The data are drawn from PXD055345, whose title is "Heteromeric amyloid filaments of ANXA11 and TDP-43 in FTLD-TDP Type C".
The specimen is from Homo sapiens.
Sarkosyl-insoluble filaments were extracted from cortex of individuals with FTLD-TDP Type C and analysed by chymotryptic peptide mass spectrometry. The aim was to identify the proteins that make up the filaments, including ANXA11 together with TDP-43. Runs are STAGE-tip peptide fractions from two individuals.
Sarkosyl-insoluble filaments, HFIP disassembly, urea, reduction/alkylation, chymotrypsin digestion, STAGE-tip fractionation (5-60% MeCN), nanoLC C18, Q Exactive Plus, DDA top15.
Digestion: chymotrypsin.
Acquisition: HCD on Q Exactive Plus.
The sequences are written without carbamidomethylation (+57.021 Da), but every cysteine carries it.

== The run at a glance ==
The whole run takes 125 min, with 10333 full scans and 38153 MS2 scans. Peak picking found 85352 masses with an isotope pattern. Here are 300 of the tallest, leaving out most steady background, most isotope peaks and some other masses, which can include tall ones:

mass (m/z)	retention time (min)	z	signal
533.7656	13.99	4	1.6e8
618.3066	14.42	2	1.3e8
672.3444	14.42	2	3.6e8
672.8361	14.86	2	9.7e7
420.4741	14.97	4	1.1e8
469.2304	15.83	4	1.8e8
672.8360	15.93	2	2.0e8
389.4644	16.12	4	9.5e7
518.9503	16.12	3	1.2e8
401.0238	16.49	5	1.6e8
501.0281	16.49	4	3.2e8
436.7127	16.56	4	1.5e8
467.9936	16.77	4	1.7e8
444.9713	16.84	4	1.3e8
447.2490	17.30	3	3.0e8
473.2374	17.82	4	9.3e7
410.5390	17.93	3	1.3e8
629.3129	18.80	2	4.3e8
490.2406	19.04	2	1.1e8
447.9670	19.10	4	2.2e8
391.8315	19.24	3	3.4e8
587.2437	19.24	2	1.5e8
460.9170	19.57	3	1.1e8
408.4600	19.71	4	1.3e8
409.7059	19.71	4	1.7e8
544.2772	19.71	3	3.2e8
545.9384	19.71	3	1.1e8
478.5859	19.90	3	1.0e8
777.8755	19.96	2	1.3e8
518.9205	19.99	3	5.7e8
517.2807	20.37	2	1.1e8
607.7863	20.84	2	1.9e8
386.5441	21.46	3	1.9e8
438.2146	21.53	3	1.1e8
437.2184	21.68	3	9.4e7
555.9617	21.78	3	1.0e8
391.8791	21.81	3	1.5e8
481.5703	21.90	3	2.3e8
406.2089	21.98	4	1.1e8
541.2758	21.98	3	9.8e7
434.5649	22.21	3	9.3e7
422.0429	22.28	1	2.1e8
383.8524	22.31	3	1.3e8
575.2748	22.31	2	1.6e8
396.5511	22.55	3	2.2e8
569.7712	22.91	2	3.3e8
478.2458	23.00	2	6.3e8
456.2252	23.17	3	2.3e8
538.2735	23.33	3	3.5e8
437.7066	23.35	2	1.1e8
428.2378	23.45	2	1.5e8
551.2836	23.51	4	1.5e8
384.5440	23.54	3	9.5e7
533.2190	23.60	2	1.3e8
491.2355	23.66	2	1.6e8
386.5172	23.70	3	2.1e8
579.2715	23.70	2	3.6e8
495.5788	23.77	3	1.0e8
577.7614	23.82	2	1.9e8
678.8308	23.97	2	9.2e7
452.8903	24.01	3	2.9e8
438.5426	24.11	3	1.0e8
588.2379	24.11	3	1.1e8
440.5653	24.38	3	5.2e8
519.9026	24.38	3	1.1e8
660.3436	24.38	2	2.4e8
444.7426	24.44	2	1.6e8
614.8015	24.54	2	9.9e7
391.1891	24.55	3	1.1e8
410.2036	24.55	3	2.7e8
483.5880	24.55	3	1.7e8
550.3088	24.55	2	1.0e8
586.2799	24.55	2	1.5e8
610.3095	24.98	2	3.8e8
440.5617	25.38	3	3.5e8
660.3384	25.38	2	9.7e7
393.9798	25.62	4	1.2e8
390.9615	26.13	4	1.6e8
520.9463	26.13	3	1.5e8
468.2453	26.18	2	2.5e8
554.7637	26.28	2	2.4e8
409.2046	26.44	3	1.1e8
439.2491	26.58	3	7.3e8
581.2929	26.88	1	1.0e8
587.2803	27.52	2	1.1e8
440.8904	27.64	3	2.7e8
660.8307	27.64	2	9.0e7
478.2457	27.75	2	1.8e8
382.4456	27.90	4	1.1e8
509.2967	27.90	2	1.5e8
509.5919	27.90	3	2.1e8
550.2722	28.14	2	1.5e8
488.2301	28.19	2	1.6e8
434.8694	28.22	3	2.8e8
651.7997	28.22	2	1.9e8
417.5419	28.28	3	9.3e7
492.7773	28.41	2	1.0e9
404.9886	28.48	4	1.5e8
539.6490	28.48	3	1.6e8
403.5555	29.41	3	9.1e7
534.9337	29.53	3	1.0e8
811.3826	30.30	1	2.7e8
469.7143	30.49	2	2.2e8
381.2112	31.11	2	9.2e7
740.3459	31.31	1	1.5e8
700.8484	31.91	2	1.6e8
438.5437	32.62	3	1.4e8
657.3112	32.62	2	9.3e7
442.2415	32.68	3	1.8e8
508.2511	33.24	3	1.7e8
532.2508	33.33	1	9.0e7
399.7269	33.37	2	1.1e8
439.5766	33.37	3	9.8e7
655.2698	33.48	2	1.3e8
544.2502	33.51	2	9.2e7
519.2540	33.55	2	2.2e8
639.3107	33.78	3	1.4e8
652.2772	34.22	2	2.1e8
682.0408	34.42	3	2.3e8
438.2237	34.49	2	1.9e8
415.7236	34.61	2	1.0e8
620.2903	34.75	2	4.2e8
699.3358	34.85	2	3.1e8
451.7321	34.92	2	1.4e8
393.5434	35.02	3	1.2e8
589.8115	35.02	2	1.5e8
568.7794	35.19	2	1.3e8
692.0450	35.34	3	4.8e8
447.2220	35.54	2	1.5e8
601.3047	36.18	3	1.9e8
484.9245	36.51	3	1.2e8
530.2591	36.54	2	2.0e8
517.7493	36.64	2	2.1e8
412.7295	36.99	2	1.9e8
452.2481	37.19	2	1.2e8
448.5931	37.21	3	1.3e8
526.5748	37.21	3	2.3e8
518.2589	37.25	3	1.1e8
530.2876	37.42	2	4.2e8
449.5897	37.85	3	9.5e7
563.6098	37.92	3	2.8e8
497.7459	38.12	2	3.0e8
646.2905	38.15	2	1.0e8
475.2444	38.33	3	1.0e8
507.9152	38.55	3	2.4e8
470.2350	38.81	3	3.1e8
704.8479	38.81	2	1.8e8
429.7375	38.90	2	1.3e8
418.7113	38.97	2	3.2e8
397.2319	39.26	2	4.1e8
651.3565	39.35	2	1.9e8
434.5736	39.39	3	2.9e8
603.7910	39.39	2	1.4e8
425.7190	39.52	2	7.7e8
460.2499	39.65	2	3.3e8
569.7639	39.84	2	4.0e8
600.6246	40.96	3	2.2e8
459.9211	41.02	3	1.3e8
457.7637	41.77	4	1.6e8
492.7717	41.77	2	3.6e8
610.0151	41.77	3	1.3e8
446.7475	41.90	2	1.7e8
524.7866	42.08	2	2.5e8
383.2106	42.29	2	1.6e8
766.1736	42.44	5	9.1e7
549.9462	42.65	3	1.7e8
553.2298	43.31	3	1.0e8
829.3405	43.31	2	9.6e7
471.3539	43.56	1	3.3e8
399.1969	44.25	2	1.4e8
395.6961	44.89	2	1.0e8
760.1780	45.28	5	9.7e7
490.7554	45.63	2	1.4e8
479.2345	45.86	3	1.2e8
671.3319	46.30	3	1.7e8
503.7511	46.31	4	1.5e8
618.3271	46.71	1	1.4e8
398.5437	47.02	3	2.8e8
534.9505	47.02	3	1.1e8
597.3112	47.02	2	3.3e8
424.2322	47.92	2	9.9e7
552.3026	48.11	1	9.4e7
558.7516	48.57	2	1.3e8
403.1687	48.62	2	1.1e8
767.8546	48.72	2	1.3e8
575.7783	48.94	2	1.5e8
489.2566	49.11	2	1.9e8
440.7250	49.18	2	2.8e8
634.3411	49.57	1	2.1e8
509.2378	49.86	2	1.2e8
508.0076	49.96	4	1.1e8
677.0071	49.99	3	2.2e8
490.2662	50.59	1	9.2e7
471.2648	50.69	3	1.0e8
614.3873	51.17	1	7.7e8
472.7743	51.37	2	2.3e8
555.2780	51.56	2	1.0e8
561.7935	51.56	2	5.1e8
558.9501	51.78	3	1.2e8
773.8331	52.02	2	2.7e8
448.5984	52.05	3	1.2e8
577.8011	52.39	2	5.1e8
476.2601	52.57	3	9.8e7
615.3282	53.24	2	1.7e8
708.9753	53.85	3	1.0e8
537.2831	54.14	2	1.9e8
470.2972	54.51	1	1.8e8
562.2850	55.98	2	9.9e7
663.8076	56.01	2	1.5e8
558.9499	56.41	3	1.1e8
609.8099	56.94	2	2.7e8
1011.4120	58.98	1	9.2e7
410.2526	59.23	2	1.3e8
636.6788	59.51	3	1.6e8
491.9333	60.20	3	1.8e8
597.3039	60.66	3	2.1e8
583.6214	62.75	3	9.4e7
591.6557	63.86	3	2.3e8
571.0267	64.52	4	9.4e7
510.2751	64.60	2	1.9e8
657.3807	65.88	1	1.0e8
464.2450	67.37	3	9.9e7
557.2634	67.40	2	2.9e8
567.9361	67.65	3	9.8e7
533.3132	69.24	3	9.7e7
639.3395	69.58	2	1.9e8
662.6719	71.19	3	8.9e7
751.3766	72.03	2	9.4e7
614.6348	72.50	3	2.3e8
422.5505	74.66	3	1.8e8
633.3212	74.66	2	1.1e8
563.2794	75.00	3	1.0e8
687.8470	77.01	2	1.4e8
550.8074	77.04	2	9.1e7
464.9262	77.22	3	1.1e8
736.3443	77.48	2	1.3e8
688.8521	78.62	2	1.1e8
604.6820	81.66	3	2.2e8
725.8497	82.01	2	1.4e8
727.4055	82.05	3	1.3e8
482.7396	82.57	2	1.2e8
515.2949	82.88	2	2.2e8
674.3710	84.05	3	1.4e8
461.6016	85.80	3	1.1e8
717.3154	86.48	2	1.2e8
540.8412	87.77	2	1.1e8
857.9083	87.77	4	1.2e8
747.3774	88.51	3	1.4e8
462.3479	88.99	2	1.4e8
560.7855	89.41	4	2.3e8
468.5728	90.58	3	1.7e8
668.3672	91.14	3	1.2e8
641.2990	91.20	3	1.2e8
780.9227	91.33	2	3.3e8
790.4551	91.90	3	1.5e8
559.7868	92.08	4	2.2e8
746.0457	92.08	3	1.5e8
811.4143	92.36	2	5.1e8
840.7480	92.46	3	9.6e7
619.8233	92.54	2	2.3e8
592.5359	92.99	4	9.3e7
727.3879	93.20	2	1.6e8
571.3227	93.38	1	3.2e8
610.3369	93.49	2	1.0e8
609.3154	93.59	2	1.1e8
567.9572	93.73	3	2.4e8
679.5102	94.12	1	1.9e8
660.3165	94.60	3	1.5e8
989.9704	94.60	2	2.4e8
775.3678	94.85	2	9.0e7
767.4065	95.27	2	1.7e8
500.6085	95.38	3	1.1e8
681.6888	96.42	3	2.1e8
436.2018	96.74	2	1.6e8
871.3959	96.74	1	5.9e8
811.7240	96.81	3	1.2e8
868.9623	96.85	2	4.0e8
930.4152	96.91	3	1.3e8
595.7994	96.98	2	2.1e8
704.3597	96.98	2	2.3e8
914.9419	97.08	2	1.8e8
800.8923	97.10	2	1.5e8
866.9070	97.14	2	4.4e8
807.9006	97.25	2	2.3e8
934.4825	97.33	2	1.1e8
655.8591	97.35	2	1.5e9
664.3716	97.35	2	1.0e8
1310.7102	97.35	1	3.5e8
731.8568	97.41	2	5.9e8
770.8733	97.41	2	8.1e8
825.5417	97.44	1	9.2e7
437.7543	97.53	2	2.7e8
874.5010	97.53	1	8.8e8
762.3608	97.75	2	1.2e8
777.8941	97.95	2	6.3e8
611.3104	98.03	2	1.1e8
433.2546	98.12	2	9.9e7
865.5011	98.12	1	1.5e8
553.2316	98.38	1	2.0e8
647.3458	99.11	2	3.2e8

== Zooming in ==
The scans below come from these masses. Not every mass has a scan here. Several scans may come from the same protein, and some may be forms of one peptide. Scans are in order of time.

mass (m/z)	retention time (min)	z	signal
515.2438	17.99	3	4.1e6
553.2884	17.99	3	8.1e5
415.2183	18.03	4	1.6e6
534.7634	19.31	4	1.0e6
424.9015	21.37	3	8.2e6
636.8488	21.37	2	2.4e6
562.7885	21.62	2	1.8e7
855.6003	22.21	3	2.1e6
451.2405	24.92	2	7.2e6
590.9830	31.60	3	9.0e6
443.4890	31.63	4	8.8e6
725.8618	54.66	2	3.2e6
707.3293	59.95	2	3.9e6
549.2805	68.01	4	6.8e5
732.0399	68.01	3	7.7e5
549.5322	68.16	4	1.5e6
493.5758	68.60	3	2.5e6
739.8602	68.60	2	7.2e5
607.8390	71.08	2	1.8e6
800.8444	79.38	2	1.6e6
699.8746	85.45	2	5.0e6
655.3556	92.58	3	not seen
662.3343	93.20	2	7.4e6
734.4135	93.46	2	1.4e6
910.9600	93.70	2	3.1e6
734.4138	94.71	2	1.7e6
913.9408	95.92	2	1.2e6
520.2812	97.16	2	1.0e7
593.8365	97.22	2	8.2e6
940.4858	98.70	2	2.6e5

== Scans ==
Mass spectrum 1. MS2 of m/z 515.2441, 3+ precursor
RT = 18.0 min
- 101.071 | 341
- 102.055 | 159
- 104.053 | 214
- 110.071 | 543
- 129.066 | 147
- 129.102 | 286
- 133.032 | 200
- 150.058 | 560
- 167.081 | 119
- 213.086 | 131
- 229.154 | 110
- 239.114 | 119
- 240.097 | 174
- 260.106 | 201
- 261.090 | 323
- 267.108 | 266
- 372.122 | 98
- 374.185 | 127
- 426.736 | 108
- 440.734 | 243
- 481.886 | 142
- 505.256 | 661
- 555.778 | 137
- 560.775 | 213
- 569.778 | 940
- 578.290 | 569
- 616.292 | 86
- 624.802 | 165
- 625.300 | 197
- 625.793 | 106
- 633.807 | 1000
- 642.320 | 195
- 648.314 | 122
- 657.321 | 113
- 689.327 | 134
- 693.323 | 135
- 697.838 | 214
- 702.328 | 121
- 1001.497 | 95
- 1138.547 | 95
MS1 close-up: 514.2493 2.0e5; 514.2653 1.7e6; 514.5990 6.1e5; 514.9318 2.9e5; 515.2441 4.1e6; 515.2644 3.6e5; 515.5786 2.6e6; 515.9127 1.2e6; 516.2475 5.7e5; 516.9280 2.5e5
Fragment ions: 633.807: b10^2+; 569.778: b9^2+; 505.256: b8^2+; 150.058: y1; 110.071: H immonium; 101.071: Q immonium; 261.090: y2-NH3; 267.108: b2; 440.734: b7^2+; 697.838: b11^2+; 104.053: M immonium; 560.775: b9-H2O^2+; 260.106: y2-H2O; 625.300: b10-H2O^2+ iso1; 624.802: b10-H2O^2+; 102.055: E immonium; 689.327: b11-NH3^2+; 239.114: a2; 1138.547: b9
Possible sequences: {"HEKRSELEEQQM": 0.99}
Source protein: Cytoplasmic dynein 1 heavy chain 1 (DYNC1H1, Q14204)

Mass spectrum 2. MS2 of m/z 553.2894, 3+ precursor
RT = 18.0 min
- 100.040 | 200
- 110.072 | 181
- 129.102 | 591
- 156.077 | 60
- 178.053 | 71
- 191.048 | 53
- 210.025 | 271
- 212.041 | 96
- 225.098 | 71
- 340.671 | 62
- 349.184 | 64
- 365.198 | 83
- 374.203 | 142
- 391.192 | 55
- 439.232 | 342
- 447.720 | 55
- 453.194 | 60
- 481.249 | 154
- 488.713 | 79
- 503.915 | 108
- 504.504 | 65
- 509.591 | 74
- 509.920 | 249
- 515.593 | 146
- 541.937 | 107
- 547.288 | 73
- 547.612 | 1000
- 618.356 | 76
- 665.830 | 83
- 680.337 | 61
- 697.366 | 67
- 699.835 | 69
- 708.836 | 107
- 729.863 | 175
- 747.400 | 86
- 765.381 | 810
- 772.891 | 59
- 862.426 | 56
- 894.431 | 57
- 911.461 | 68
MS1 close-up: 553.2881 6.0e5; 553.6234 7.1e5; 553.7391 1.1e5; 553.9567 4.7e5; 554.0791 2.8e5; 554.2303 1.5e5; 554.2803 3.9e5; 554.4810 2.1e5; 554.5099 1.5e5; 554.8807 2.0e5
Fragment ions: 547.612: parent-NH3^3+; 765.381: y13^2+; 729.863: y12^2+; 481.249: y8^2+; 374.203: y6^2+; 747.400: y6; 365.198: y6-H2O^2+; 618.356: y5; 547.288: parent-H2O^3+; 911.461: b8; 697.366: b6; 349.184: b6^2+; 340.671: b6-NH3^2+; 680.337: b6-NH3; 894.431: b8-NH3; 862.426: y7; 447.720: b8-NH3^2+
Possible sequences: {"KAERPDVDEKRSDL": 0.90}
Source protein: Cytoplasmic dynein 1 heavy chain 1 (DYNC1H1, Q14204)

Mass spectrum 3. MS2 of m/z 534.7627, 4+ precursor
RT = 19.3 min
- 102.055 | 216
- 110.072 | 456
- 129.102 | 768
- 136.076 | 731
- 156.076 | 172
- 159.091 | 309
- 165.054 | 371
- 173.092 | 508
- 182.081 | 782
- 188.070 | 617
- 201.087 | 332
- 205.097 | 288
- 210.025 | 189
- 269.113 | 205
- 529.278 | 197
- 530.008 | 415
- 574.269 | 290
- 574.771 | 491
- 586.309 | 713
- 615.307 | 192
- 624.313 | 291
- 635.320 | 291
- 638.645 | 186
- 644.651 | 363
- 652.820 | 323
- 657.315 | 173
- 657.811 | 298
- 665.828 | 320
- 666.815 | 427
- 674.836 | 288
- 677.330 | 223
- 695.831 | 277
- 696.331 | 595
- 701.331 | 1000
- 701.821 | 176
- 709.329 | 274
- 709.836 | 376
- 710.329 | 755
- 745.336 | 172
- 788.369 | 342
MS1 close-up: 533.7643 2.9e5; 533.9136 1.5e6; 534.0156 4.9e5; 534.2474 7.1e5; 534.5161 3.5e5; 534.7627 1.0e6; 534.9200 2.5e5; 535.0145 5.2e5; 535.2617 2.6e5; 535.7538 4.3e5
Fragment ions: 701.331: y6; 586.309: y5; 173.092: a2; 709.836: b13-NH3^2+; 644.651: b18^3+; 788.369: y7; 201.087: b2; 665.828: b12-H2O^2+; 159.091: W immonium; 624.313: b11^2+; 205.097: y1; 674.836: b12^2+; 102.055: E immonium; 615.307: b11-H2O^2+
Possible sequences: {"AETEKKTRTDSTSDGRPAW": 0.90}
Source protein: Cytoplasmic dynein 1 heavy chain 1 (DYNC1H1, Q14204)

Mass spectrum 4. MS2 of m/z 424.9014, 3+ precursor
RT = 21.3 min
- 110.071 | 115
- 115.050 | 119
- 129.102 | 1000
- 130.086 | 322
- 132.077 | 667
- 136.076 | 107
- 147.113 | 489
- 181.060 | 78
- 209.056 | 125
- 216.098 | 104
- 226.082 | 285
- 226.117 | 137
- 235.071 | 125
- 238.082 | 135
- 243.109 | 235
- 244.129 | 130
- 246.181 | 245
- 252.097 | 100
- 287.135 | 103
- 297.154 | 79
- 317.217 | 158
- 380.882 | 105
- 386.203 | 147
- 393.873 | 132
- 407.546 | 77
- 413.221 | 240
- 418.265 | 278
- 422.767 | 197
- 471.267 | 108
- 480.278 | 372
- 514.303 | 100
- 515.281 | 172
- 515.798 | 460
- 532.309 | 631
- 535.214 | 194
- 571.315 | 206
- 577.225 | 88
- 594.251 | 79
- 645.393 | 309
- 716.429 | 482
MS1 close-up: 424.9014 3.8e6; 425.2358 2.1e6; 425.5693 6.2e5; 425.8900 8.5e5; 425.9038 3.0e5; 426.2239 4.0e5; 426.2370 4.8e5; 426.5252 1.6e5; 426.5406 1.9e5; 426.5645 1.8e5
Fragment ions: 129.102: y1-H2O; 532.309: y5; 147.113: y1; 716.429: y7; 515.798: y10^2+; 480.278: y9^2+; 130.086: y1-NH3; 645.393: y6; 226.082: b2-NH3; 418.265: y4; 246.181: y2; 243.109: b2; 571.315: y11-NH3^2+; 422.767: y8^2+; 515.281: y5-NH3; 317.217: y3; 386.203: internal ADKA; 244.129: internal DK; 216.098: internal NT; 287.135: internal NTA; 514.303: y5-H2O
Possible sequences: {"NQADKAINTAVK": 0.99}
Source protein: Cytoplasmic dynein 1 heavy chain 1 (DYNC1H1, Q14204)

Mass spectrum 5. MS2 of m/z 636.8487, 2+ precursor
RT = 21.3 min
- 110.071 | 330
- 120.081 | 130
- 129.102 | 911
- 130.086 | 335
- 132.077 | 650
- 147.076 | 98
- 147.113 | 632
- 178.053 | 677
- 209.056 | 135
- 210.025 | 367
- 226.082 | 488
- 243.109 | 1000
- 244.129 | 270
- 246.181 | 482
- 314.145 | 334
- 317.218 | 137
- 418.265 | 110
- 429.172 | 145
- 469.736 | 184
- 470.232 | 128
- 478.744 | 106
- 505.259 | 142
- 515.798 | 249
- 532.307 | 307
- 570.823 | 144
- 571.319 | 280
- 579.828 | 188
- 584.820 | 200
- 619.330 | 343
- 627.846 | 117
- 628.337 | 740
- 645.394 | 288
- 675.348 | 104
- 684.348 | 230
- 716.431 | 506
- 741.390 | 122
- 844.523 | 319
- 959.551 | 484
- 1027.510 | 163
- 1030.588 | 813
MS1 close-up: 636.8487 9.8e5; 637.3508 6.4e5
Same neutral mass as scan 4, at another charge and at about the same time. Recurring here: scan 4's y1, y2, y3, y4, y5, y6, y7 and y10^2+.
Fragment ions: 243.109: b2; 129.102: y1-H2O; 1030.588: y10; 628.337: parent-NH3^2+; 147.113: y1; 716.431: y7; 226.082: b2-NH3; 959.551: y9; 246.181: y2; 130.086: y1-NH3; 314.145: b3; 844.523: y8; 532.307: y5; 645.394: y6; 571.319: y11-NH3^2+; 244.129: internal DK; 515.798: y10^2+; 579.828: y11^2+; 469.736: b9-H2O^2+; 1027.510: b10; 429.172: b4; 570.823: y11-H2O^2+; 505.259: b10-H2O^2+; 317.218: y3; 470.232: b9-NH3^2+; 741.390: b7; 627.846: parent-H2O^2+; 418.265: y4; 478.744: b9^2+
Possible sequences: {"NQADKAINTAVK": 0.99}
Source protein: Cytoplasmic dynein 1 heavy chain 1 (DYNC1H1, Q14204)

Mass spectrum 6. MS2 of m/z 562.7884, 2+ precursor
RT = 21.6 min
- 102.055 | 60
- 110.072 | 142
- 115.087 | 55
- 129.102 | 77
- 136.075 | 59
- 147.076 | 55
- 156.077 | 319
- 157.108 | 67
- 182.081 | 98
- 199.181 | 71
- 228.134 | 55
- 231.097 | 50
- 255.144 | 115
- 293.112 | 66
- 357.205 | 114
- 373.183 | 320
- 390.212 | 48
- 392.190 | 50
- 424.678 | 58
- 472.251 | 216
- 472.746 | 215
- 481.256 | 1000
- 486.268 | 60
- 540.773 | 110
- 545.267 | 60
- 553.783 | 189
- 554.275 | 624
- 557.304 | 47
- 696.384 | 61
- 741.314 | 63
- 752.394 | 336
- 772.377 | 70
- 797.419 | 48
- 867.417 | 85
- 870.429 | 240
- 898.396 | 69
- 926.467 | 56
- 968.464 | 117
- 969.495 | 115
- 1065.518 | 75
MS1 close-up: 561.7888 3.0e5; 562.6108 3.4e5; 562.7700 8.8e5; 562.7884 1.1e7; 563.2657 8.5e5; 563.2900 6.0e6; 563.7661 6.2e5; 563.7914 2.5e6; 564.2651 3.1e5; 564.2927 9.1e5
Fragment ions: 554.275: parent-NH3^2+; 752.394: y6; 373.183: b3; 472.251: b8^2+; 553.783: parent-H2O^2+; 968.464: y8; 357.205: b6^2+; 182.081: y1; 867.417: y7; 293.112: y2-H2O; 696.384: b6-NH3; 102.055: E immonium; 486.268: b4; 136.075: Y immonium; 926.467: b8-NH3; 231.097: internal TE; 797.419: b7-NH3; 557.304: b5
Possible sequences: {"RTDIARTEY": 0.99}
Source protein: Cytoplasmic dynein 1 heavy chain 1 (DYNC1H1, Q14204)

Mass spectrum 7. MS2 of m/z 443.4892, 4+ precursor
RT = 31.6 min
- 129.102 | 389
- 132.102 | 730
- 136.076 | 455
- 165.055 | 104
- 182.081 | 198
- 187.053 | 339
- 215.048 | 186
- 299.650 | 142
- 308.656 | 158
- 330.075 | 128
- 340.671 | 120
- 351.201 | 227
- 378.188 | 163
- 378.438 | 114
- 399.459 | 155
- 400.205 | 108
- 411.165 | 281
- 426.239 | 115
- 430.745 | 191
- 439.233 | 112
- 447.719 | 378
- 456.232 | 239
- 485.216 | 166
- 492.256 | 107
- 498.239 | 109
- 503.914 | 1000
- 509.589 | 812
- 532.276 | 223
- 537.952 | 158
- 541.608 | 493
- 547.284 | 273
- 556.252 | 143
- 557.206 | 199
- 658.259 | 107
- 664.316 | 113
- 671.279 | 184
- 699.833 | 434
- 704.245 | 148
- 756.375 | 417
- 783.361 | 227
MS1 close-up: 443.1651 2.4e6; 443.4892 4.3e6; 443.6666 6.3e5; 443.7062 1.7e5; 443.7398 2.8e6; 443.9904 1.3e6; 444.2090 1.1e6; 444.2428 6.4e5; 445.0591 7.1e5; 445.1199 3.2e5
Fragment ions: 509.589: b13^3+; 132.102: y1; 447.719: b8-NH3^2+; 547.284: b14^3+; 456.232: b8^2+; 430.745: y7^2+; 340.671: b6-NH3^2+; 439.233: parent-NH3^4+
Possible sequences: {"KAERPDVDEKRSDLL": 0.60}
Source protein: Cytoplasmic dynein 1 heavy chain 1 (DYNC1H1, Q14204), if the peptide is right

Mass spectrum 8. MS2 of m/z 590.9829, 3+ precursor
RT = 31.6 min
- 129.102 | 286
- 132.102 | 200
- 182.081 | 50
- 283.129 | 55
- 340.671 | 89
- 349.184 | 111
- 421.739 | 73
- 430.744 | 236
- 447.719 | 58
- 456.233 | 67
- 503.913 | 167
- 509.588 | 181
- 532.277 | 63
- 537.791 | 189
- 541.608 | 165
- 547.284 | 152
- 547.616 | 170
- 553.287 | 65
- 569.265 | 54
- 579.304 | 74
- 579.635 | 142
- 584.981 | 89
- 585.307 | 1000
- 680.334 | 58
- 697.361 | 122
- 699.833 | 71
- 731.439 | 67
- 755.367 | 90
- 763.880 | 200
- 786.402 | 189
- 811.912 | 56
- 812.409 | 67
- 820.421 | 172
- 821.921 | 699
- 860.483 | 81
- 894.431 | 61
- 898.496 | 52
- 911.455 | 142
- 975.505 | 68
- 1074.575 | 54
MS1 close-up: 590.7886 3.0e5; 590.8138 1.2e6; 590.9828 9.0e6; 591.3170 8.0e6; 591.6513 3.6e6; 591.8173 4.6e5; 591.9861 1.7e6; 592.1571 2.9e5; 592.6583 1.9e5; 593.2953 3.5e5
Relative to scan 2, this peptide measures about 113.08 Da heavier. The peaks in common include that scan's b6, b6^2+ and b8. Moved by the same mass, divided by the ion's charge: scan 2's y5 to 731.439 (y6 here), y6 to 860.483 (y7 here), y6^2+ to 430.744 (y7^2+ here), y7 to 975.505 (y8 here), y8^2+ to 537.791 (y9^2+ here).
Fragment ions: 585.307: parent-NH3^3+; 821.921: y14^2+; 430.744: y7^2+; 763.880: b13^2+; 132.102: y1; 786.402: y13^2+; 537.791: y9^2+; 820.421: b14^2+; 911.455: b8; 697.361: b6; 349.184: b6^2+; 755.367: b13-NH3^2+; 584.981: parent-H2O^3+; 340.671: b6-NH3^2+; 860.483: y7; 421.739: y7-H2O^2+; 975.505: y8; 456.233: b8^2+; 731.439: y6; 812.409: b14-NH3^2+ iso1; 894.431: b8-NH3; 680.334: b6-NH3; 447.719: b8-NH3^2+; 811.912: b14-NH3^2+; 1074.575: y9
Possible sequences: {"KAERPDVDEKRSDLL": 0.99}
Source protein: Cytoplasmic dynein 1 heavy chain 1 (DYNC1H1, Q14204)

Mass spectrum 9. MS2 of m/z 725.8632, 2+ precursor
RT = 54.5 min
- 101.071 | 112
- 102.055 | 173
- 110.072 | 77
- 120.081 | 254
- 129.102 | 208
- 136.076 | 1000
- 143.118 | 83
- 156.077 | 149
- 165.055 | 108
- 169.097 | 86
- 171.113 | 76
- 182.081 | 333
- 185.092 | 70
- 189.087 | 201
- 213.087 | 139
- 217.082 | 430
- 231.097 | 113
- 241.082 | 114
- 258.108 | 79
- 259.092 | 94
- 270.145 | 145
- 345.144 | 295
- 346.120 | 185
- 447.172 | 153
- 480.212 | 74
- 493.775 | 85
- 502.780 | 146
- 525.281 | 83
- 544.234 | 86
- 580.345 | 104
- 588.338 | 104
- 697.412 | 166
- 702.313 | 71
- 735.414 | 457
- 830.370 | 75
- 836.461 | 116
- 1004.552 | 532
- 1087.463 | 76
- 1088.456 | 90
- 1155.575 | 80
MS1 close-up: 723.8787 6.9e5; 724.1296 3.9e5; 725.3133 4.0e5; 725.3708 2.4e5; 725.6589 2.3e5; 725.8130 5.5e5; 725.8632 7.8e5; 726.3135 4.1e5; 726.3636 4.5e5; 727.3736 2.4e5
Fragment ions: 1004.552: y10; 735.414: y7; 217.082: b2; 189.087: a2; 346.120: b3; 102.055: E immonium; 447.172: b4; 156.077: y1; 502.780: y10^2+; 270.145: internal TPA; 836.461: y8; 101.071: Q immonium; 580.345: internal PIGQAI; 493.775: y10-H2O^2+; 525.281: y5; 110.072: H immonium
Possible sequences: {"SEETPATPIGQAIH": 0.99}
Source protein: Cytoplasmic dynein 1 heavy chain 1 (DYNC1H1, Q14204)

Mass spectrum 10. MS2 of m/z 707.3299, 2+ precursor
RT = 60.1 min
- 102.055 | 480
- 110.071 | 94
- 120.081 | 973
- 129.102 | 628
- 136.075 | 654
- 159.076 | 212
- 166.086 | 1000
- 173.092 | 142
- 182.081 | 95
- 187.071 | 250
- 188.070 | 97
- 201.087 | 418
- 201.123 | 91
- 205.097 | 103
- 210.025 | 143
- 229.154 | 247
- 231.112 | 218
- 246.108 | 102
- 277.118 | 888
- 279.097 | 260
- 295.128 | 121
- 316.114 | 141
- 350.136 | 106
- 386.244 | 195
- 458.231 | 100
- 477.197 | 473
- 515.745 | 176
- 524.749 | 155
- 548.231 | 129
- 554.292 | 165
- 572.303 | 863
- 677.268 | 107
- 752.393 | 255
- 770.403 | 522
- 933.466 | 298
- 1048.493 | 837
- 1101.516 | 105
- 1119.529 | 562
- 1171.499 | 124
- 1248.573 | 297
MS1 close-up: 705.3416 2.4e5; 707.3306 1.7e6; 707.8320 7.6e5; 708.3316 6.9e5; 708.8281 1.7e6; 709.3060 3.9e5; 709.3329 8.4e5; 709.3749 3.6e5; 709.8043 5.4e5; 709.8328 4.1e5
Fragment ions: 166.086: y1; 120.081: F immonium; 277.118: y2-H2O; 572.303: b6; 1048.493: b10; 136.075: Y immonium; 1119.529: b11; 770.403: b8; 102.055: E immonium; 477.197: internal PTYD; 201.087: internal AE; 933.466: b9; 1248.573: b12; 279.097: internal YD; 752.393: b8-H2O; 187.071: internal GE; 159.076: internal GT; 515.745: b10-H2O^2+; 554.292: b6-H2O; 524.749: b10^2+; 173.092: internal AE-CO; 316.114: internal DAE; 548.231: internal PTYDA; 295.128: y2; 350.136: internal YDA; 1101.516: b11-H2O; 458.231: b9-H2O^2+; 201.123: internal TV
Possible sequences: {"KGTVGEPTYDAEF": 0.99}
Source protein: Cytoplasmic dynein 1 heavy chain 1 (DYNC1H1, Q14204)

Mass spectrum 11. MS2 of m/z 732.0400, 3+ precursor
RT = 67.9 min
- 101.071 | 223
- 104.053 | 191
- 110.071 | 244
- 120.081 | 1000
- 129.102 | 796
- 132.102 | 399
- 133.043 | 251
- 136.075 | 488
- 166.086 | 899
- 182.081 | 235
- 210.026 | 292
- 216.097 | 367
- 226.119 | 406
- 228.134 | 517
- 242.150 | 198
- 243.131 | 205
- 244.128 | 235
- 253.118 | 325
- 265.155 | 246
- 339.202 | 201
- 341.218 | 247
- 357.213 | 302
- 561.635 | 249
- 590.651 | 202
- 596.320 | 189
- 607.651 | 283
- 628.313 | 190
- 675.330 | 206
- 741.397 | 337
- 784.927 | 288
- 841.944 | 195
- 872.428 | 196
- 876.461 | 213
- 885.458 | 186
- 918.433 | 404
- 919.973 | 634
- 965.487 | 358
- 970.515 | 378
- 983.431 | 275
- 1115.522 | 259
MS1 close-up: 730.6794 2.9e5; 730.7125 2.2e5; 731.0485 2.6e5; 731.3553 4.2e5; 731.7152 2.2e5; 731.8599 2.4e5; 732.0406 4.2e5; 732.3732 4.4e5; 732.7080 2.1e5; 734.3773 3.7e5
Fragment ions: 120.081: F immonium; 166.086: y1; 226.119: b2-H2O; 965.487: b17^2+; 357.213: b3; 784.927: b14^2+; 133.043: C(cam) immonium; 265.155: y2; 110.071: H immonium; 244.128: b2; 101.071: Q immonium; 876.461: b16-H2O^2+; 339.202: b3-H2O; 841.944: b15^2+; 885.458: b16^2+
Possible sequences: {"DKLPQPPSHREAIVNSCVF": 0.90}
Source protein: Cytoplasmic dynein 1 heavy chain 1 (DYNC1H1, Q14204)

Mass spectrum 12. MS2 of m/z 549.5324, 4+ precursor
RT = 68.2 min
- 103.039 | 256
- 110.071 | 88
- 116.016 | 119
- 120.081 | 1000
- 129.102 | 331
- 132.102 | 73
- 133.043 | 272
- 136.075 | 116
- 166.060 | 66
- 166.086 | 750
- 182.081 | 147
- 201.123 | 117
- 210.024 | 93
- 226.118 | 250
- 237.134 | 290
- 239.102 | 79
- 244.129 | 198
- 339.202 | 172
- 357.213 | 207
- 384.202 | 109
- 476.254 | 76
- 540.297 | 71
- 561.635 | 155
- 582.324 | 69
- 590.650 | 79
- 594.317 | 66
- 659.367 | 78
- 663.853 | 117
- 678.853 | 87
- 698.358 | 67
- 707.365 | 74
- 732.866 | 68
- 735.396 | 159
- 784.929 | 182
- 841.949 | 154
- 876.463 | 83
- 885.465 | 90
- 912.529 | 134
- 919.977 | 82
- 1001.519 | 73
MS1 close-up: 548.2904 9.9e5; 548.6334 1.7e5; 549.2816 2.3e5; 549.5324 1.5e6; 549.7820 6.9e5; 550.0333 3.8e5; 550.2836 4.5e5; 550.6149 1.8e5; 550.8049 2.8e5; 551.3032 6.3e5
Fragment ions: 120.081: F immonium; 166.086: y1; 133.043: C(cam) immonium; 226.118: b2-H2O; 357.213: b3; 244.129: b2; 784.929: b14^2+; 339.202: b3-H2O; 735.396: b13^2+; 561.635: b15^3+; 841.949: b15^2+; 885.465: b16^2+; 110.071: H immonium; 678.853: b12^2+; 876.463: b16-H2O^2+; 590.650: b16^3+; 582.324: b5
Possible sequences: {"DKLPQPPSHREAIVNSCVF via the M+1 peak": 0.99}
Source protein: Cytoplasmic dynein 1 heavy chain 1 (DYNC1H1, Q14204)

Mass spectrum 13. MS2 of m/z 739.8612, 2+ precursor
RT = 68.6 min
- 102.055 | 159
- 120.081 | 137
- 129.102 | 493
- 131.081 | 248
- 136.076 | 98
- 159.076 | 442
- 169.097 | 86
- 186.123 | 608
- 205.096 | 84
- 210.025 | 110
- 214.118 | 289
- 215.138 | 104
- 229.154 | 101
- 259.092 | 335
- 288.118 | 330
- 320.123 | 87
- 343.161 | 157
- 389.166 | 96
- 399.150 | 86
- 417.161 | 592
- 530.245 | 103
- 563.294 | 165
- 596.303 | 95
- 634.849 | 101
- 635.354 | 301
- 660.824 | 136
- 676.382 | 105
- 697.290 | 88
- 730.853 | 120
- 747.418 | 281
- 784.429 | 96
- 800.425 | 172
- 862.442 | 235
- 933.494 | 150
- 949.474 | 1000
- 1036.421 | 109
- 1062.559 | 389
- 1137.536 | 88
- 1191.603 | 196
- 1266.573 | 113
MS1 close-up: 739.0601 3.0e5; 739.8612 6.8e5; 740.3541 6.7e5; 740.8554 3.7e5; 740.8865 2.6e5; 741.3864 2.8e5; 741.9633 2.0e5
Fragment ions: 949.474: y8; 417.161: b4; 159.076: b2; 1062.559: y9; 259.092: internal EE; 288.118: b3; 747.418: y6; 131.081: a2; 862.442: y7; 1191.603: y10; 563.294: y4; 102.055: E immonium; 660.824: y11^2+; 730.853: parent-H2O^2+; 676.382: y5; 530.245: b5; 389.166: a4; 596.303: y10^2+; 399.150: b4-H2O
Possible sequences: {"SAEEISDAIREKM": 0.99}
Source protein: Cytoplasmic dynein 1 heavy chain 1 (DYNC1H1, Q14204)

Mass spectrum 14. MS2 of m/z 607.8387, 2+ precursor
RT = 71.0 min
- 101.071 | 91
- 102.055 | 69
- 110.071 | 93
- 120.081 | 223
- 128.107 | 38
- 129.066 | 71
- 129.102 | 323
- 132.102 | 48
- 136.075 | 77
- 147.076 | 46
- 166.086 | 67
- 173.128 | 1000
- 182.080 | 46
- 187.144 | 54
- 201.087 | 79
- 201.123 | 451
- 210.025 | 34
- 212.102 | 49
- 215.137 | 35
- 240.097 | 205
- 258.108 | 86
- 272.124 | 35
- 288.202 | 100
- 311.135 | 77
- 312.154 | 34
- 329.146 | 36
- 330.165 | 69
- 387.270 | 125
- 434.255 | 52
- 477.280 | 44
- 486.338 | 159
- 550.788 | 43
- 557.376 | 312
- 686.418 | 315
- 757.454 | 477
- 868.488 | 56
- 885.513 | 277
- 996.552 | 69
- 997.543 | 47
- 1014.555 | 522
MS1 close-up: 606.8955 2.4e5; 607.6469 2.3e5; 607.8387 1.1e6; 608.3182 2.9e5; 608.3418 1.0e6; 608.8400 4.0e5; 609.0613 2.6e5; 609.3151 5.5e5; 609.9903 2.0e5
Fragment ions: 173.128: a2; 1014.555: y9; 757.454: y7; 201.123: b2; 686.418: y6; 557.376: y5; 885.513: y8; 240.097: internal EQ-H2O; 486.338: y4; 387.270: y3; 288.202: y2; 101.071: Q immonium; 258.108: internal EQ; 201.087: internal AE; 311.135: internal EQA-H2O; 996.552: y9-H2O; 102.055: E immonium; 330.165: b3; 868.488: y8-NH3; 434.255: y8-H2O^2+; 132.102: y1; 329.146: internal EQA; 272.124: internal AEA; 312.154: b3-H2O
Possible sequences: {"TVEQAEAVVRL": 0.99}
Source protein: Cytoplasmic dynein 1 heavy chain 1 (DYNC1H1, Q14204)

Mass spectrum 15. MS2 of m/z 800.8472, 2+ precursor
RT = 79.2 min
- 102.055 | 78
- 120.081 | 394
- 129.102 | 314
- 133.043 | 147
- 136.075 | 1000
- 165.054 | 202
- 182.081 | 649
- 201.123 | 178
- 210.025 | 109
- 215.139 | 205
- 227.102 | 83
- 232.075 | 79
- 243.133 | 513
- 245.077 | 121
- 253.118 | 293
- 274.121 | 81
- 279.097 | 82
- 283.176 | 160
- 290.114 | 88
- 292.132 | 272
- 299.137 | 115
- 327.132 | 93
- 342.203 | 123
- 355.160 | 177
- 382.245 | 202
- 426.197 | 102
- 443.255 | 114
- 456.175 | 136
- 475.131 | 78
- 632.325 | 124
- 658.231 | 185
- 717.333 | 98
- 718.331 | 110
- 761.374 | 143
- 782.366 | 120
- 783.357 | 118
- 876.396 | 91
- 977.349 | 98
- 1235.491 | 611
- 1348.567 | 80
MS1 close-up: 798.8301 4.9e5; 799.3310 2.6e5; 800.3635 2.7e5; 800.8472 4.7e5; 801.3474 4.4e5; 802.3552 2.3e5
Fragment ions: 136.075: Y immonium; 182.081: y1; 1235.491: b10; 253.118: y2; 761.374: b6; 632.325: b5; 876.396: b7; 1348.567: b11; 475.131: internal DEDD; 102.055: E immonium
Possible sequences: {"KMQMLEDEDDLAY": 0.99}
Source protein: Cytoplasmic dynein 1 heavy chain 1 (DYNC1H1, Q14204)

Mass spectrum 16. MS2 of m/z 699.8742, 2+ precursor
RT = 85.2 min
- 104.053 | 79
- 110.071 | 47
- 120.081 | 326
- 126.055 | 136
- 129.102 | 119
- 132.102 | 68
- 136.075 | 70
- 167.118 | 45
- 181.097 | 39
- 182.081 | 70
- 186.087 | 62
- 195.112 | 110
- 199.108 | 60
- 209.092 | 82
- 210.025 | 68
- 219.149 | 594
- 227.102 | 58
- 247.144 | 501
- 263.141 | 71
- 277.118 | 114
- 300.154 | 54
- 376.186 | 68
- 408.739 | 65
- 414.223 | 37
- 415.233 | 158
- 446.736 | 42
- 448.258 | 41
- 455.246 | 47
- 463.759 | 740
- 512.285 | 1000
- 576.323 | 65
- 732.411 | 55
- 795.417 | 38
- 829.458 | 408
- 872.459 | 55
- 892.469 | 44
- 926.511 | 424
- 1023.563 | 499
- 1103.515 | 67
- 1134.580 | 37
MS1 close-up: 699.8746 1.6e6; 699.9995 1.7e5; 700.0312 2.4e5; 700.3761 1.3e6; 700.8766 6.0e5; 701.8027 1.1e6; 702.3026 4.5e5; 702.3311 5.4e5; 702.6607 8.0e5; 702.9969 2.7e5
Fragment ions: 512.285: y10^2+; 463.759: y9^2+; 219.149: a2; 247.144: b2; 1023.563: y10; 926.511: y9; 829.458: y8; 120.081: F immonium; 415.233: y8^2+; 277.118: internal FE; 195.112: internal PP; 209.092: internal EP-H2O; 104.053: M immonium; 263.141: y2; 132.102: y1; 376.186: b3; 186.087: internal AN; 199.108: internal EP-CO; 227.102: internal EP; 732.411: y7; 455.246: y9-NH3^2+; 167.118: internal PP-CO; 448.258: internal PPPGV
Possible sequences: {"VFEPPPGVKANML": 0.99}
Source protein: Cytoplasmic dynein 1 heavy chain 1 (DYNC1H1, Q14204)

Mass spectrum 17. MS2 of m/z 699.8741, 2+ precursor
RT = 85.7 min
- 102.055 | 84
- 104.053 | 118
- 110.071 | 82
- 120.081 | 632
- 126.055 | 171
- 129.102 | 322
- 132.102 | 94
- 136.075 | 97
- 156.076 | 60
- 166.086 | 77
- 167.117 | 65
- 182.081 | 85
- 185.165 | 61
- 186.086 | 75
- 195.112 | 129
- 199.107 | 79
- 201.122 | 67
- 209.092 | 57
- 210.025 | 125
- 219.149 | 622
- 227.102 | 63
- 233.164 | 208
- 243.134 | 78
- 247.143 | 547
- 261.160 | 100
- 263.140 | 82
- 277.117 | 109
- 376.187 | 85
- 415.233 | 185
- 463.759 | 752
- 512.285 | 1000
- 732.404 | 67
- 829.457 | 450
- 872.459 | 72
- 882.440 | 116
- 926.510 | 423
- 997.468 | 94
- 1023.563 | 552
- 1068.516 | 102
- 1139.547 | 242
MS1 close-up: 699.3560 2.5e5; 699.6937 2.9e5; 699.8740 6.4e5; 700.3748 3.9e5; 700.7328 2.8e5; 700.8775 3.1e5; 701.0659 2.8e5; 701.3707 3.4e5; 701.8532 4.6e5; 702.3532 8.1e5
The same precursor as scan 16. Recurring here: that scan's y2, y7, y8, y8^2+, y9, y9^2+, y10 and y10^2+.
Fragment ions: 512.285: y10^2+; 463.759: y9^2+; 120.081: F immonium; 219.149: a2; 1023.563: y10; 247.143: b2; 829.457: y8; 926.510: y9; 415.233: y8^2+; 195.112: internal PP; 104.053: M immonium; 277.117: internal FE; 132.102: y1; 376.187: b3; 102.055: E immonium; 263.140: y2; 199.107: internal EP-CO; 186.086: internal AN; 732.404: y7; 167.117: internal PP-CO; 227.102: internal EP; 209.092: internal EP-H2O
Possible sequences: {"VFEPPPGVKANML": 0.99}
Source protein: Cytoplasmic dynein 1 heavy chain 1 (DYNC1H1, Q14204)

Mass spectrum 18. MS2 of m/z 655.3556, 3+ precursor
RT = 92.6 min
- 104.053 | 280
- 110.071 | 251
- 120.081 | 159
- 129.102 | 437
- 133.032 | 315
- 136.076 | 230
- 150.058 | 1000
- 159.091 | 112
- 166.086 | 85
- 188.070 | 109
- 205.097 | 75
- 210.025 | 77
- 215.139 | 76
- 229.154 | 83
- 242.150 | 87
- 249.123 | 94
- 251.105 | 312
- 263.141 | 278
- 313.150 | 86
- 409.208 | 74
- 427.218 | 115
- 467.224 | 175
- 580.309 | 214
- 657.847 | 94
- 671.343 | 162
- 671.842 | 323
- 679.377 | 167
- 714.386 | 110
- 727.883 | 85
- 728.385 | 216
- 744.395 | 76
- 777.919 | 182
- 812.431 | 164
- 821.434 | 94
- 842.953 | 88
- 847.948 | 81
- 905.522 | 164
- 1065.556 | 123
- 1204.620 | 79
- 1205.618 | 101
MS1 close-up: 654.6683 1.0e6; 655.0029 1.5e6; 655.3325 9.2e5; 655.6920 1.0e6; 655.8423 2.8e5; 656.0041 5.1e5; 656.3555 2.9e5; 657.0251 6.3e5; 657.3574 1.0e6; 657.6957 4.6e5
Fragment ions: 150.058: y1; 104.053: M immonium; 263.141: y2; 110.071: H immonium; 580.309: b5; 467.224: b4; 679.377: b6; 1065.556: b10; 842.953: b16-NH3^2+; 313.150: internal PNT; 744.395: b14-H2O^2+
Possible sequences: {"DLTHIVGTEVKPNTPVLM": 0.90}
Source protein: Cytoplasmic dynein 1 heavy chain 1 (DYNC1H1, Q14204)

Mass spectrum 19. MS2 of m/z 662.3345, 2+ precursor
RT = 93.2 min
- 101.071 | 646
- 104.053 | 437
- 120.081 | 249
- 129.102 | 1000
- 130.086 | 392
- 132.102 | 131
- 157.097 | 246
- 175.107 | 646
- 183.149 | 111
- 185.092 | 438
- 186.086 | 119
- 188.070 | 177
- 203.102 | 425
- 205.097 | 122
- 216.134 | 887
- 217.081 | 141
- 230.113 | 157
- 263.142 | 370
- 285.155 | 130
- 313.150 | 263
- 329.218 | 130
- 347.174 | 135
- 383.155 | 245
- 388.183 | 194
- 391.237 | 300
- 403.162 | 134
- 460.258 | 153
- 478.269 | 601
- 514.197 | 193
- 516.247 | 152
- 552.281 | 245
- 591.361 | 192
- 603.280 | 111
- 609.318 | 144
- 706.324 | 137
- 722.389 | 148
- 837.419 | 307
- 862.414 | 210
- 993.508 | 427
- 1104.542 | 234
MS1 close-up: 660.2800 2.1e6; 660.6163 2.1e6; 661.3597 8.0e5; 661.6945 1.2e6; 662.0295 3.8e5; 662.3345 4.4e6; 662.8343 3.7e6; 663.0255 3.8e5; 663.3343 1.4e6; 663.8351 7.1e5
Fragment ions: 129.102: internal GV-CO; 216.134: internal SK; 175.107: a2; 101.071: Q immonium; 478.269: y4; 185.092: b2-H2O; 104.053: M immonium; 993.508: y9; 203.102: b2; 263.142: y2; 837.419: y7; 391.237: y3; 313.150: b3-H2O; 157.097: internal GV; 552.281: y10-H2O^2+; 1104.542: y10-NH3; 388.183: b4; 230.113: internal TQ; 460.258: y4-H2O; 722.389: y6; 347.174: internal SKM; 403.162: internal GVDM; 132.102: y1; 329.218: internal ISK; 285.155: internal QGV; 186.086: internal QG
Possible sequences: {"TTQGVDMISKML": 0.99}
Source protein: Cytoplasmic dynein 1 heavy chain 1 (DYNC1H1, Q14204)

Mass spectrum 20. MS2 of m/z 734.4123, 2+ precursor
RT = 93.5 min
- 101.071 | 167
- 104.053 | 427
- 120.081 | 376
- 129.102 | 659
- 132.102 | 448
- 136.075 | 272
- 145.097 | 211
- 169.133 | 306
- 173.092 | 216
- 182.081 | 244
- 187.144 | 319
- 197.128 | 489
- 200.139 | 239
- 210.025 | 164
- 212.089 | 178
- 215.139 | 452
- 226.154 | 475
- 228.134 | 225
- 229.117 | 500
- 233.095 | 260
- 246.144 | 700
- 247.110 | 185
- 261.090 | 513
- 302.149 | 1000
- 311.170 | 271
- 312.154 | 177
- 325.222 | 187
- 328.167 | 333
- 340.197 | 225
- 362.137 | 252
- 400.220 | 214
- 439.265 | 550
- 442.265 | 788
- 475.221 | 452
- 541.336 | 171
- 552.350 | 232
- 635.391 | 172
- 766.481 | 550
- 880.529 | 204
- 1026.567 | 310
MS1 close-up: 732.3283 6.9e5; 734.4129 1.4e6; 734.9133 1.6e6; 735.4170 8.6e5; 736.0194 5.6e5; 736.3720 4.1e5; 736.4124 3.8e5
Fragment ions: 442.265: y4; 246.144: y2; 439.265: internal NPKV; 766.481: y7; 261.090: internal ME; 229.117: y2-NH3; 197.128: b2-H2O; 226.154: internal PK; 215.139: b2; 475.221: b4; 132.102: y1; 104.053: M immonium; 328.167: b3-H2O; 187.144: a2; 1026.567: b9; 311.170: internal PVN; 233.095: internal TM; 362.137: internal TME; 340.197: internal NPK; 228.134: y2-H2O; 880.529: y8; 325.222: internal PKV; 635.391: internal PKVPVN; 541.336: y5
Possible sequences: {"LTMEINPKVPVNL": 0.99}
Source protein: Cytoplasmic dynein 1 heavy chain 1 (DYNC1H1, Q14204)

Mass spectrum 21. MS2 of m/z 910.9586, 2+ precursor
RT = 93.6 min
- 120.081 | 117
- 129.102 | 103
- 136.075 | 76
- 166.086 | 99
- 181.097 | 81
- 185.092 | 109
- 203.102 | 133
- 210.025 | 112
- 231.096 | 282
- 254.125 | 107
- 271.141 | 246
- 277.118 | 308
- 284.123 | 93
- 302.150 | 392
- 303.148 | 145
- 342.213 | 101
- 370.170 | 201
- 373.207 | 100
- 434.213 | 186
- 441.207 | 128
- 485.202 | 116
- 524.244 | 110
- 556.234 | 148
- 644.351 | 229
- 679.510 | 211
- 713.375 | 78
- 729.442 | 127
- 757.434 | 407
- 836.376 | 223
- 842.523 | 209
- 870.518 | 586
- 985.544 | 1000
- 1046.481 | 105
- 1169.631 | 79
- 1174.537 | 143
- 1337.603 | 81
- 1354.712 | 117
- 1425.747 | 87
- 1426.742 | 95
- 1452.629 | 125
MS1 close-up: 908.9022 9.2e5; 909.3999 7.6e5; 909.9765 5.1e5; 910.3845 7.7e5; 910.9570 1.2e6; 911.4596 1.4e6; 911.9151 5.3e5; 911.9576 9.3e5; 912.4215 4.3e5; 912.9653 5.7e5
Fragment ions: 985.544: b8; 870.518: b7; 757.434: b6; 277.118: y2-H2O; 231.096: internal TE; 644.351: b5; 836.376: y8; 842.523: a7; 370.170: internal PSGQ; 434.213: b3; 203.102: internal TE-CO; 441.207: internal PSGQA; 729.442: a6; 1354.712: b12; 120.081: F immonium; 185.092: internal PS; 254.125: b2-NH3; 1046.481: y10-H2O; 166.086: y1; 1426.742: b13 iso1; 1425.747: b13; 1169.631: b10; 713.375: b13^2+; 136.075: Y immonium
Possible sequences: {"NRYPLIIDPSGQATEF": 0.99}
Source protein: Cytoplasmic dynein 1 heavy chain 1 (DYNC1H1, Q14204)

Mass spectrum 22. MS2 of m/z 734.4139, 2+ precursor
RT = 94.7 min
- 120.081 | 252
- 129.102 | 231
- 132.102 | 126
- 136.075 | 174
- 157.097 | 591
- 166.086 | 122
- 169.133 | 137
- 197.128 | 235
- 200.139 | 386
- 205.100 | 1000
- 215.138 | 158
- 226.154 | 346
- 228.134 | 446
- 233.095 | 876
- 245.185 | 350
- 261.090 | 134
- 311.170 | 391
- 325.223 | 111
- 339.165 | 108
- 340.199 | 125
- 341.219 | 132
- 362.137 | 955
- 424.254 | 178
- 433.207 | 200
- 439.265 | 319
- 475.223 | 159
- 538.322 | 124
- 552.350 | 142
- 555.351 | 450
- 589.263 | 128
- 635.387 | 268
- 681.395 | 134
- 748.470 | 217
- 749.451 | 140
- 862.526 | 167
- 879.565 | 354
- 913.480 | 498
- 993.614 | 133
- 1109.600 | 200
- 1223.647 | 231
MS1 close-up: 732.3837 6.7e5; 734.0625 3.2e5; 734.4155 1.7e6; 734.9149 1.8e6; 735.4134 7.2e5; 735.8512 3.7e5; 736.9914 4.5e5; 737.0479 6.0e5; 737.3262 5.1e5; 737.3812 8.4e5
Fragment ions: 205.100: a2; 362.137: b3; 233.095: b2; 913.480: b8; 555.351: y5; 228.134: internal IN; 311.170: internal PVN; 200.139: internal IN-CO; 879.565: y8; 245.185: y2; 226.154: internal PK; 439.265: internal NPKV; 635.387: internal PKVPVN; 197.128: internal VP; 1223.647: b11; 1109.600: b10; 424.254: internal PVNL; 475.223: b4; 169.133: internal VP-CO; 261.090: internal ME; 993.614: y9; 341.219: y3-H2O; 589.263: b5; 132.102: y1; 340.199: internal NPK; 538.322: y5-NH3; 325.223: internal PKV
Possible sequences: {"TMEINPKVPVNLL": 0.99}
Source protein: Cytoplasmic dynein 1 heavy chain 1 (DYNC1H1, Q14204)

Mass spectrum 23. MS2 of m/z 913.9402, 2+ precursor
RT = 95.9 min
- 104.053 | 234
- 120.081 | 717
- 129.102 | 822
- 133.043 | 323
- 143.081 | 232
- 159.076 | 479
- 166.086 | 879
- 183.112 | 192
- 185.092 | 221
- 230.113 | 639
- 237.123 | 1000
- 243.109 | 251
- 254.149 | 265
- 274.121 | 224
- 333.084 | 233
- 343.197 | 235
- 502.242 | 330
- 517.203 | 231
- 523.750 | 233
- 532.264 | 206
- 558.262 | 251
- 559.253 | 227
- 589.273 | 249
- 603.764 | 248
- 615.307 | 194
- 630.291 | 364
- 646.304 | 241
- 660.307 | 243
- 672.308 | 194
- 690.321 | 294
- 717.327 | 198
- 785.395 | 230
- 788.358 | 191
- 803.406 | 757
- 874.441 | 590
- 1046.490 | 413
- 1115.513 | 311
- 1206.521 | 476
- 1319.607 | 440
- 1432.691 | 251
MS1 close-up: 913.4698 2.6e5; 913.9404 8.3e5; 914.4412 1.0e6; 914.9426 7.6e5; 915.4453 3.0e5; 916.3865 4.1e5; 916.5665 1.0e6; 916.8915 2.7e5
Fragment ions: 237.123: y2; 166.086: y1; 803.406: b7; 120.081: F immonium; 230.113: internal SAA; 874.441: b8; 159.076: internal SA; 1206.521: b11; 1319.607: b12; 1046.490: b10; 502.242: b4; 133.043: C(cam) immonium; 690.321: b6; 1432.691: b13; 243.109: internal NQ; 589.273: b5; 603.764: b11^2+; 660.307: b12^2+; 343.197: internal TIAG; 104.053: M immonium; 523.750: b10^2+; 333.084: internal GDC; 143.081: internal AA; 785.395: b7-H2O; 274.121: internal CL; 672.308: b6-H2O
Possible sequences: {"KNQMSTIAGDCLLSAAF": 0.99}
Source protein: Cytoplasmic dynein 1 heavy chain 1 (DYNC1H1, Q14204)

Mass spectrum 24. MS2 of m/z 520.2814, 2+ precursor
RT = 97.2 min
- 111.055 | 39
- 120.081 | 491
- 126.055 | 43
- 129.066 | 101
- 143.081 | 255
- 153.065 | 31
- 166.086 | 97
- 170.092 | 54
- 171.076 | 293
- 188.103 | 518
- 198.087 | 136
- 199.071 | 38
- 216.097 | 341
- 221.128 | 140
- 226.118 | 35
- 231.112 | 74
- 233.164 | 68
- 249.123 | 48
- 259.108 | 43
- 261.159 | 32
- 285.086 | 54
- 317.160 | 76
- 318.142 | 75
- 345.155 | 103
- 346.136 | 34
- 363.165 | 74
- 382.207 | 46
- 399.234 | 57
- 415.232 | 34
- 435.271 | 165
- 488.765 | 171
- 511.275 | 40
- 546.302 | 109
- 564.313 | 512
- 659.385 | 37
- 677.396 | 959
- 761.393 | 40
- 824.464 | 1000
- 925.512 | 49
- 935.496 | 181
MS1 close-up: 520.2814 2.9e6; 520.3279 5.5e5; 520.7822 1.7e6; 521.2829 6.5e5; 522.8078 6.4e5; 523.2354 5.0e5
Fragment ions: 824.464: y6; 677.396: y5; 188.103: a2; 564.313: y4; 120.081: F immonium; 216.097: b2; 435.271: y3; 221.128: internal TF-CO; 198.087: b2-H2O; 546.302: y4-H2O; 345.155: b3-H2O; 166.086: y1; 363.165: b3; 231.112: internal TF-H2O; 399.234: internal LER; 925.512: y7; 249.123: internal TF; 511.275: parent-H2O^2+; 761.393: b6; 199.071: b2-NH3; 659.385: y5-H2O; 346.136: b3-NH3; 261.159: y2-H2O
Possible sequences: {"NTFLERLF": 0.99}
Source protein: Cytoplasmic dynein 1 heavy chain 1 (DYNC1H1, Q14204)

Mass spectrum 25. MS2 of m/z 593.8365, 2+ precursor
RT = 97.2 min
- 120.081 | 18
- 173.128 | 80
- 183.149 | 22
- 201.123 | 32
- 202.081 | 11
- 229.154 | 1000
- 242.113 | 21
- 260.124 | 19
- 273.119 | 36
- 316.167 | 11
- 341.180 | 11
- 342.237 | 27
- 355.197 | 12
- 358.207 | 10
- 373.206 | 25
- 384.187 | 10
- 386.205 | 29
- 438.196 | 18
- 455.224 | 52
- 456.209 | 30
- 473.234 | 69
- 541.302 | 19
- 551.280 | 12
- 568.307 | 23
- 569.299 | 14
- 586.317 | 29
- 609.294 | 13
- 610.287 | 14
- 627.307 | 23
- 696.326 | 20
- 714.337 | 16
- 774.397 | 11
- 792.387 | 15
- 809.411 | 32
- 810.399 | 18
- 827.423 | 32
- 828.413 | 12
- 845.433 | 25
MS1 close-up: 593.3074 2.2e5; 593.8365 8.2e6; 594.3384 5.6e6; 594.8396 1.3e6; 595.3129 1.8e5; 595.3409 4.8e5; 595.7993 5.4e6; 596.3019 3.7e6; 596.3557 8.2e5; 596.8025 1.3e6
Fragment ions: 229.154: y2; 173.128: a2; 473.234: b5; 455.224: b5-H2O; 273.119: internal SNA; 201.123: b2; 827.423: b9-H2O; 456.209: b5-NH3; 386.205: internal LSNA; 586.317: b6; 342.237: y3; 373.206: internal AIST; 845.433: b9; 568.307: b6-H2O; 242.113: internal STA-H2O; 260.124: internal STA; 828.413: b9-NH3; 774.397: b8; 202.081: internal SN; 384.187: b4-H2O
Possible sequences: {"SLSNAISTALPL": 0.99}
Source protein: Cytoplasmic dynein 1 heavy chain 1 (DYNC1H1, Q14204)

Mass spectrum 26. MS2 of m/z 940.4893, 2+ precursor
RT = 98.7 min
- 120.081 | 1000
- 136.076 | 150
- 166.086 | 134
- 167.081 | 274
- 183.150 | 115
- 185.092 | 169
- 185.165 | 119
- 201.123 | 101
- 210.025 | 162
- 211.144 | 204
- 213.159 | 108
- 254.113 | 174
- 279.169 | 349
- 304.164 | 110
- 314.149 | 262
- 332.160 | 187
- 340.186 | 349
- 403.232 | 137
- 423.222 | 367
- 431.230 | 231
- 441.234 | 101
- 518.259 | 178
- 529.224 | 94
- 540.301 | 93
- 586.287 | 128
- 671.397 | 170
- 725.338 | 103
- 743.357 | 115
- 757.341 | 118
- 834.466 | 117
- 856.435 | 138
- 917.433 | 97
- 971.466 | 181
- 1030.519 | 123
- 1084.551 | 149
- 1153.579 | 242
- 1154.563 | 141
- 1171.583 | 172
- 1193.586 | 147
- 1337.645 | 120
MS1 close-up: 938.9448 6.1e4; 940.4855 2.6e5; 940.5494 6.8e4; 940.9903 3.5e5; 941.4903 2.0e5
Fragment ions: 120.081: F immonium; 279.169: y2; 314.149: internal PSF-H2O; 1153.579: b11-H2O; 431.230: internal PSFV; 332.160: internal PSF; 971.466: b9; 1171.583: b11; 1084.551: b10; 1154.563: b11-NH3; 856.435: b8; 166.086: y1; 1337.645: b13-H2O; 743.357: b7
Possible sequences: {"ITLGDQDIDLSPSFVIF": 0.90}
Source protein: Cytoplasmic dynein 1 heavy chain 1 (DYNC1H1, Q14204)

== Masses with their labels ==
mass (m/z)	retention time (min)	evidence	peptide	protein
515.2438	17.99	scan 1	HEKRSELEEQQM	DYNC1H1
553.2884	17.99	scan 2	KAERPDVDEKRSDL	DYNC1H1
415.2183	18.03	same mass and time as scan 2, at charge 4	KAERPDVDEKRSDL	DYNC1H1
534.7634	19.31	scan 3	AETEKKTRTDSTSDGRPAW	DYNC1H1
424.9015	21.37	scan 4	NQADKAINTAVK	DYNC1H1
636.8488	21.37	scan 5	NQADKAINTAVK	DYNC1H1
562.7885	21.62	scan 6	RTDIARTEY	DYNC1H1
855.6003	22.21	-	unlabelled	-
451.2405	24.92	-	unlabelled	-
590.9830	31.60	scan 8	KAERPDVDEKRSDLL	DYNC1H1
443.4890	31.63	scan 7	KAERPDVDEKRSDLL (uncertain)	DYNC1H1, if the peptide is right
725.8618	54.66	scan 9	SEETPATPIGQAIH	DYNC1H1
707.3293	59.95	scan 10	KGTVGEPTYDAEF	DYNC1H1
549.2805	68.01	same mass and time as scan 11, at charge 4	DKLPQPPSHREAIVNSCVF	DYNC1H1
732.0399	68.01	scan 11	DKLPQPPSHREAIVNSCVF	DYNC1H1
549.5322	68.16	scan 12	DKLPQPPSHREAIVNSCVF via the M+1 peak	DYNC1H1
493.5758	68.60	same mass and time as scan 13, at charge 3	SAEEISDAIREKM	DYNC1H1
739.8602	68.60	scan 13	SAEEISDAIREKM	DYNC1H1
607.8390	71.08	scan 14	TVEQAEAVVRL	DYNC1H1
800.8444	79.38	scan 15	KMQMLEDEDDLAY	DYNC1H1
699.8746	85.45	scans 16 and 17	VFEPPPGVKANML	DYNC1H1
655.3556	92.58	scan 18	DLTHIVGTEVKPNTPVLM	DYNC1H1
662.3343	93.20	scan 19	TTQGVDMISKML	DYNC1H1
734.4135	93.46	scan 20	LTMEINPKVPVNL	DYNC1H1
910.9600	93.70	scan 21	NRYPLIIDPSGQATEF	DYNC1H1
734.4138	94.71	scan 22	TMEINPKVPVNLL	DYNC1H1
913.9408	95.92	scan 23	KNQMSTIAGDCLLSAAF	DYNC1H1
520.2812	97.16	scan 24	NTFLERLF	DYNC1H1
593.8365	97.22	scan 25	SLSNAISTALPL	DYNC1H1
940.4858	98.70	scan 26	ITLGDQDIDLSPSFVIF	DYNC1H1

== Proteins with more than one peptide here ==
- Scans 1, 2, 3, 4, 5, 6, 8, 9, 10, 11, 12, 13, 14, 15, 16, 17, 18, 19, 20, 21, 22, 23, 24, 25 and 26: 22 peptides of Cytoplasmic dynein 1 heavy chain 1 (DYNC1H1, Q14204). These scans cover residues 3131-3149, 3188-3199, 3355-3367, 3497-3513, 3544-3552, 3584-3599, 3662-3678, 3718-3732, 3893-3905, 3928-3938, 3975-3988, 4026-4043, 4078-4089, 4126-4139, 4146-4158, 4266-4273, 4333-4376 and 4576-4587 of its 4646 residues. Scan 7 may belong here too.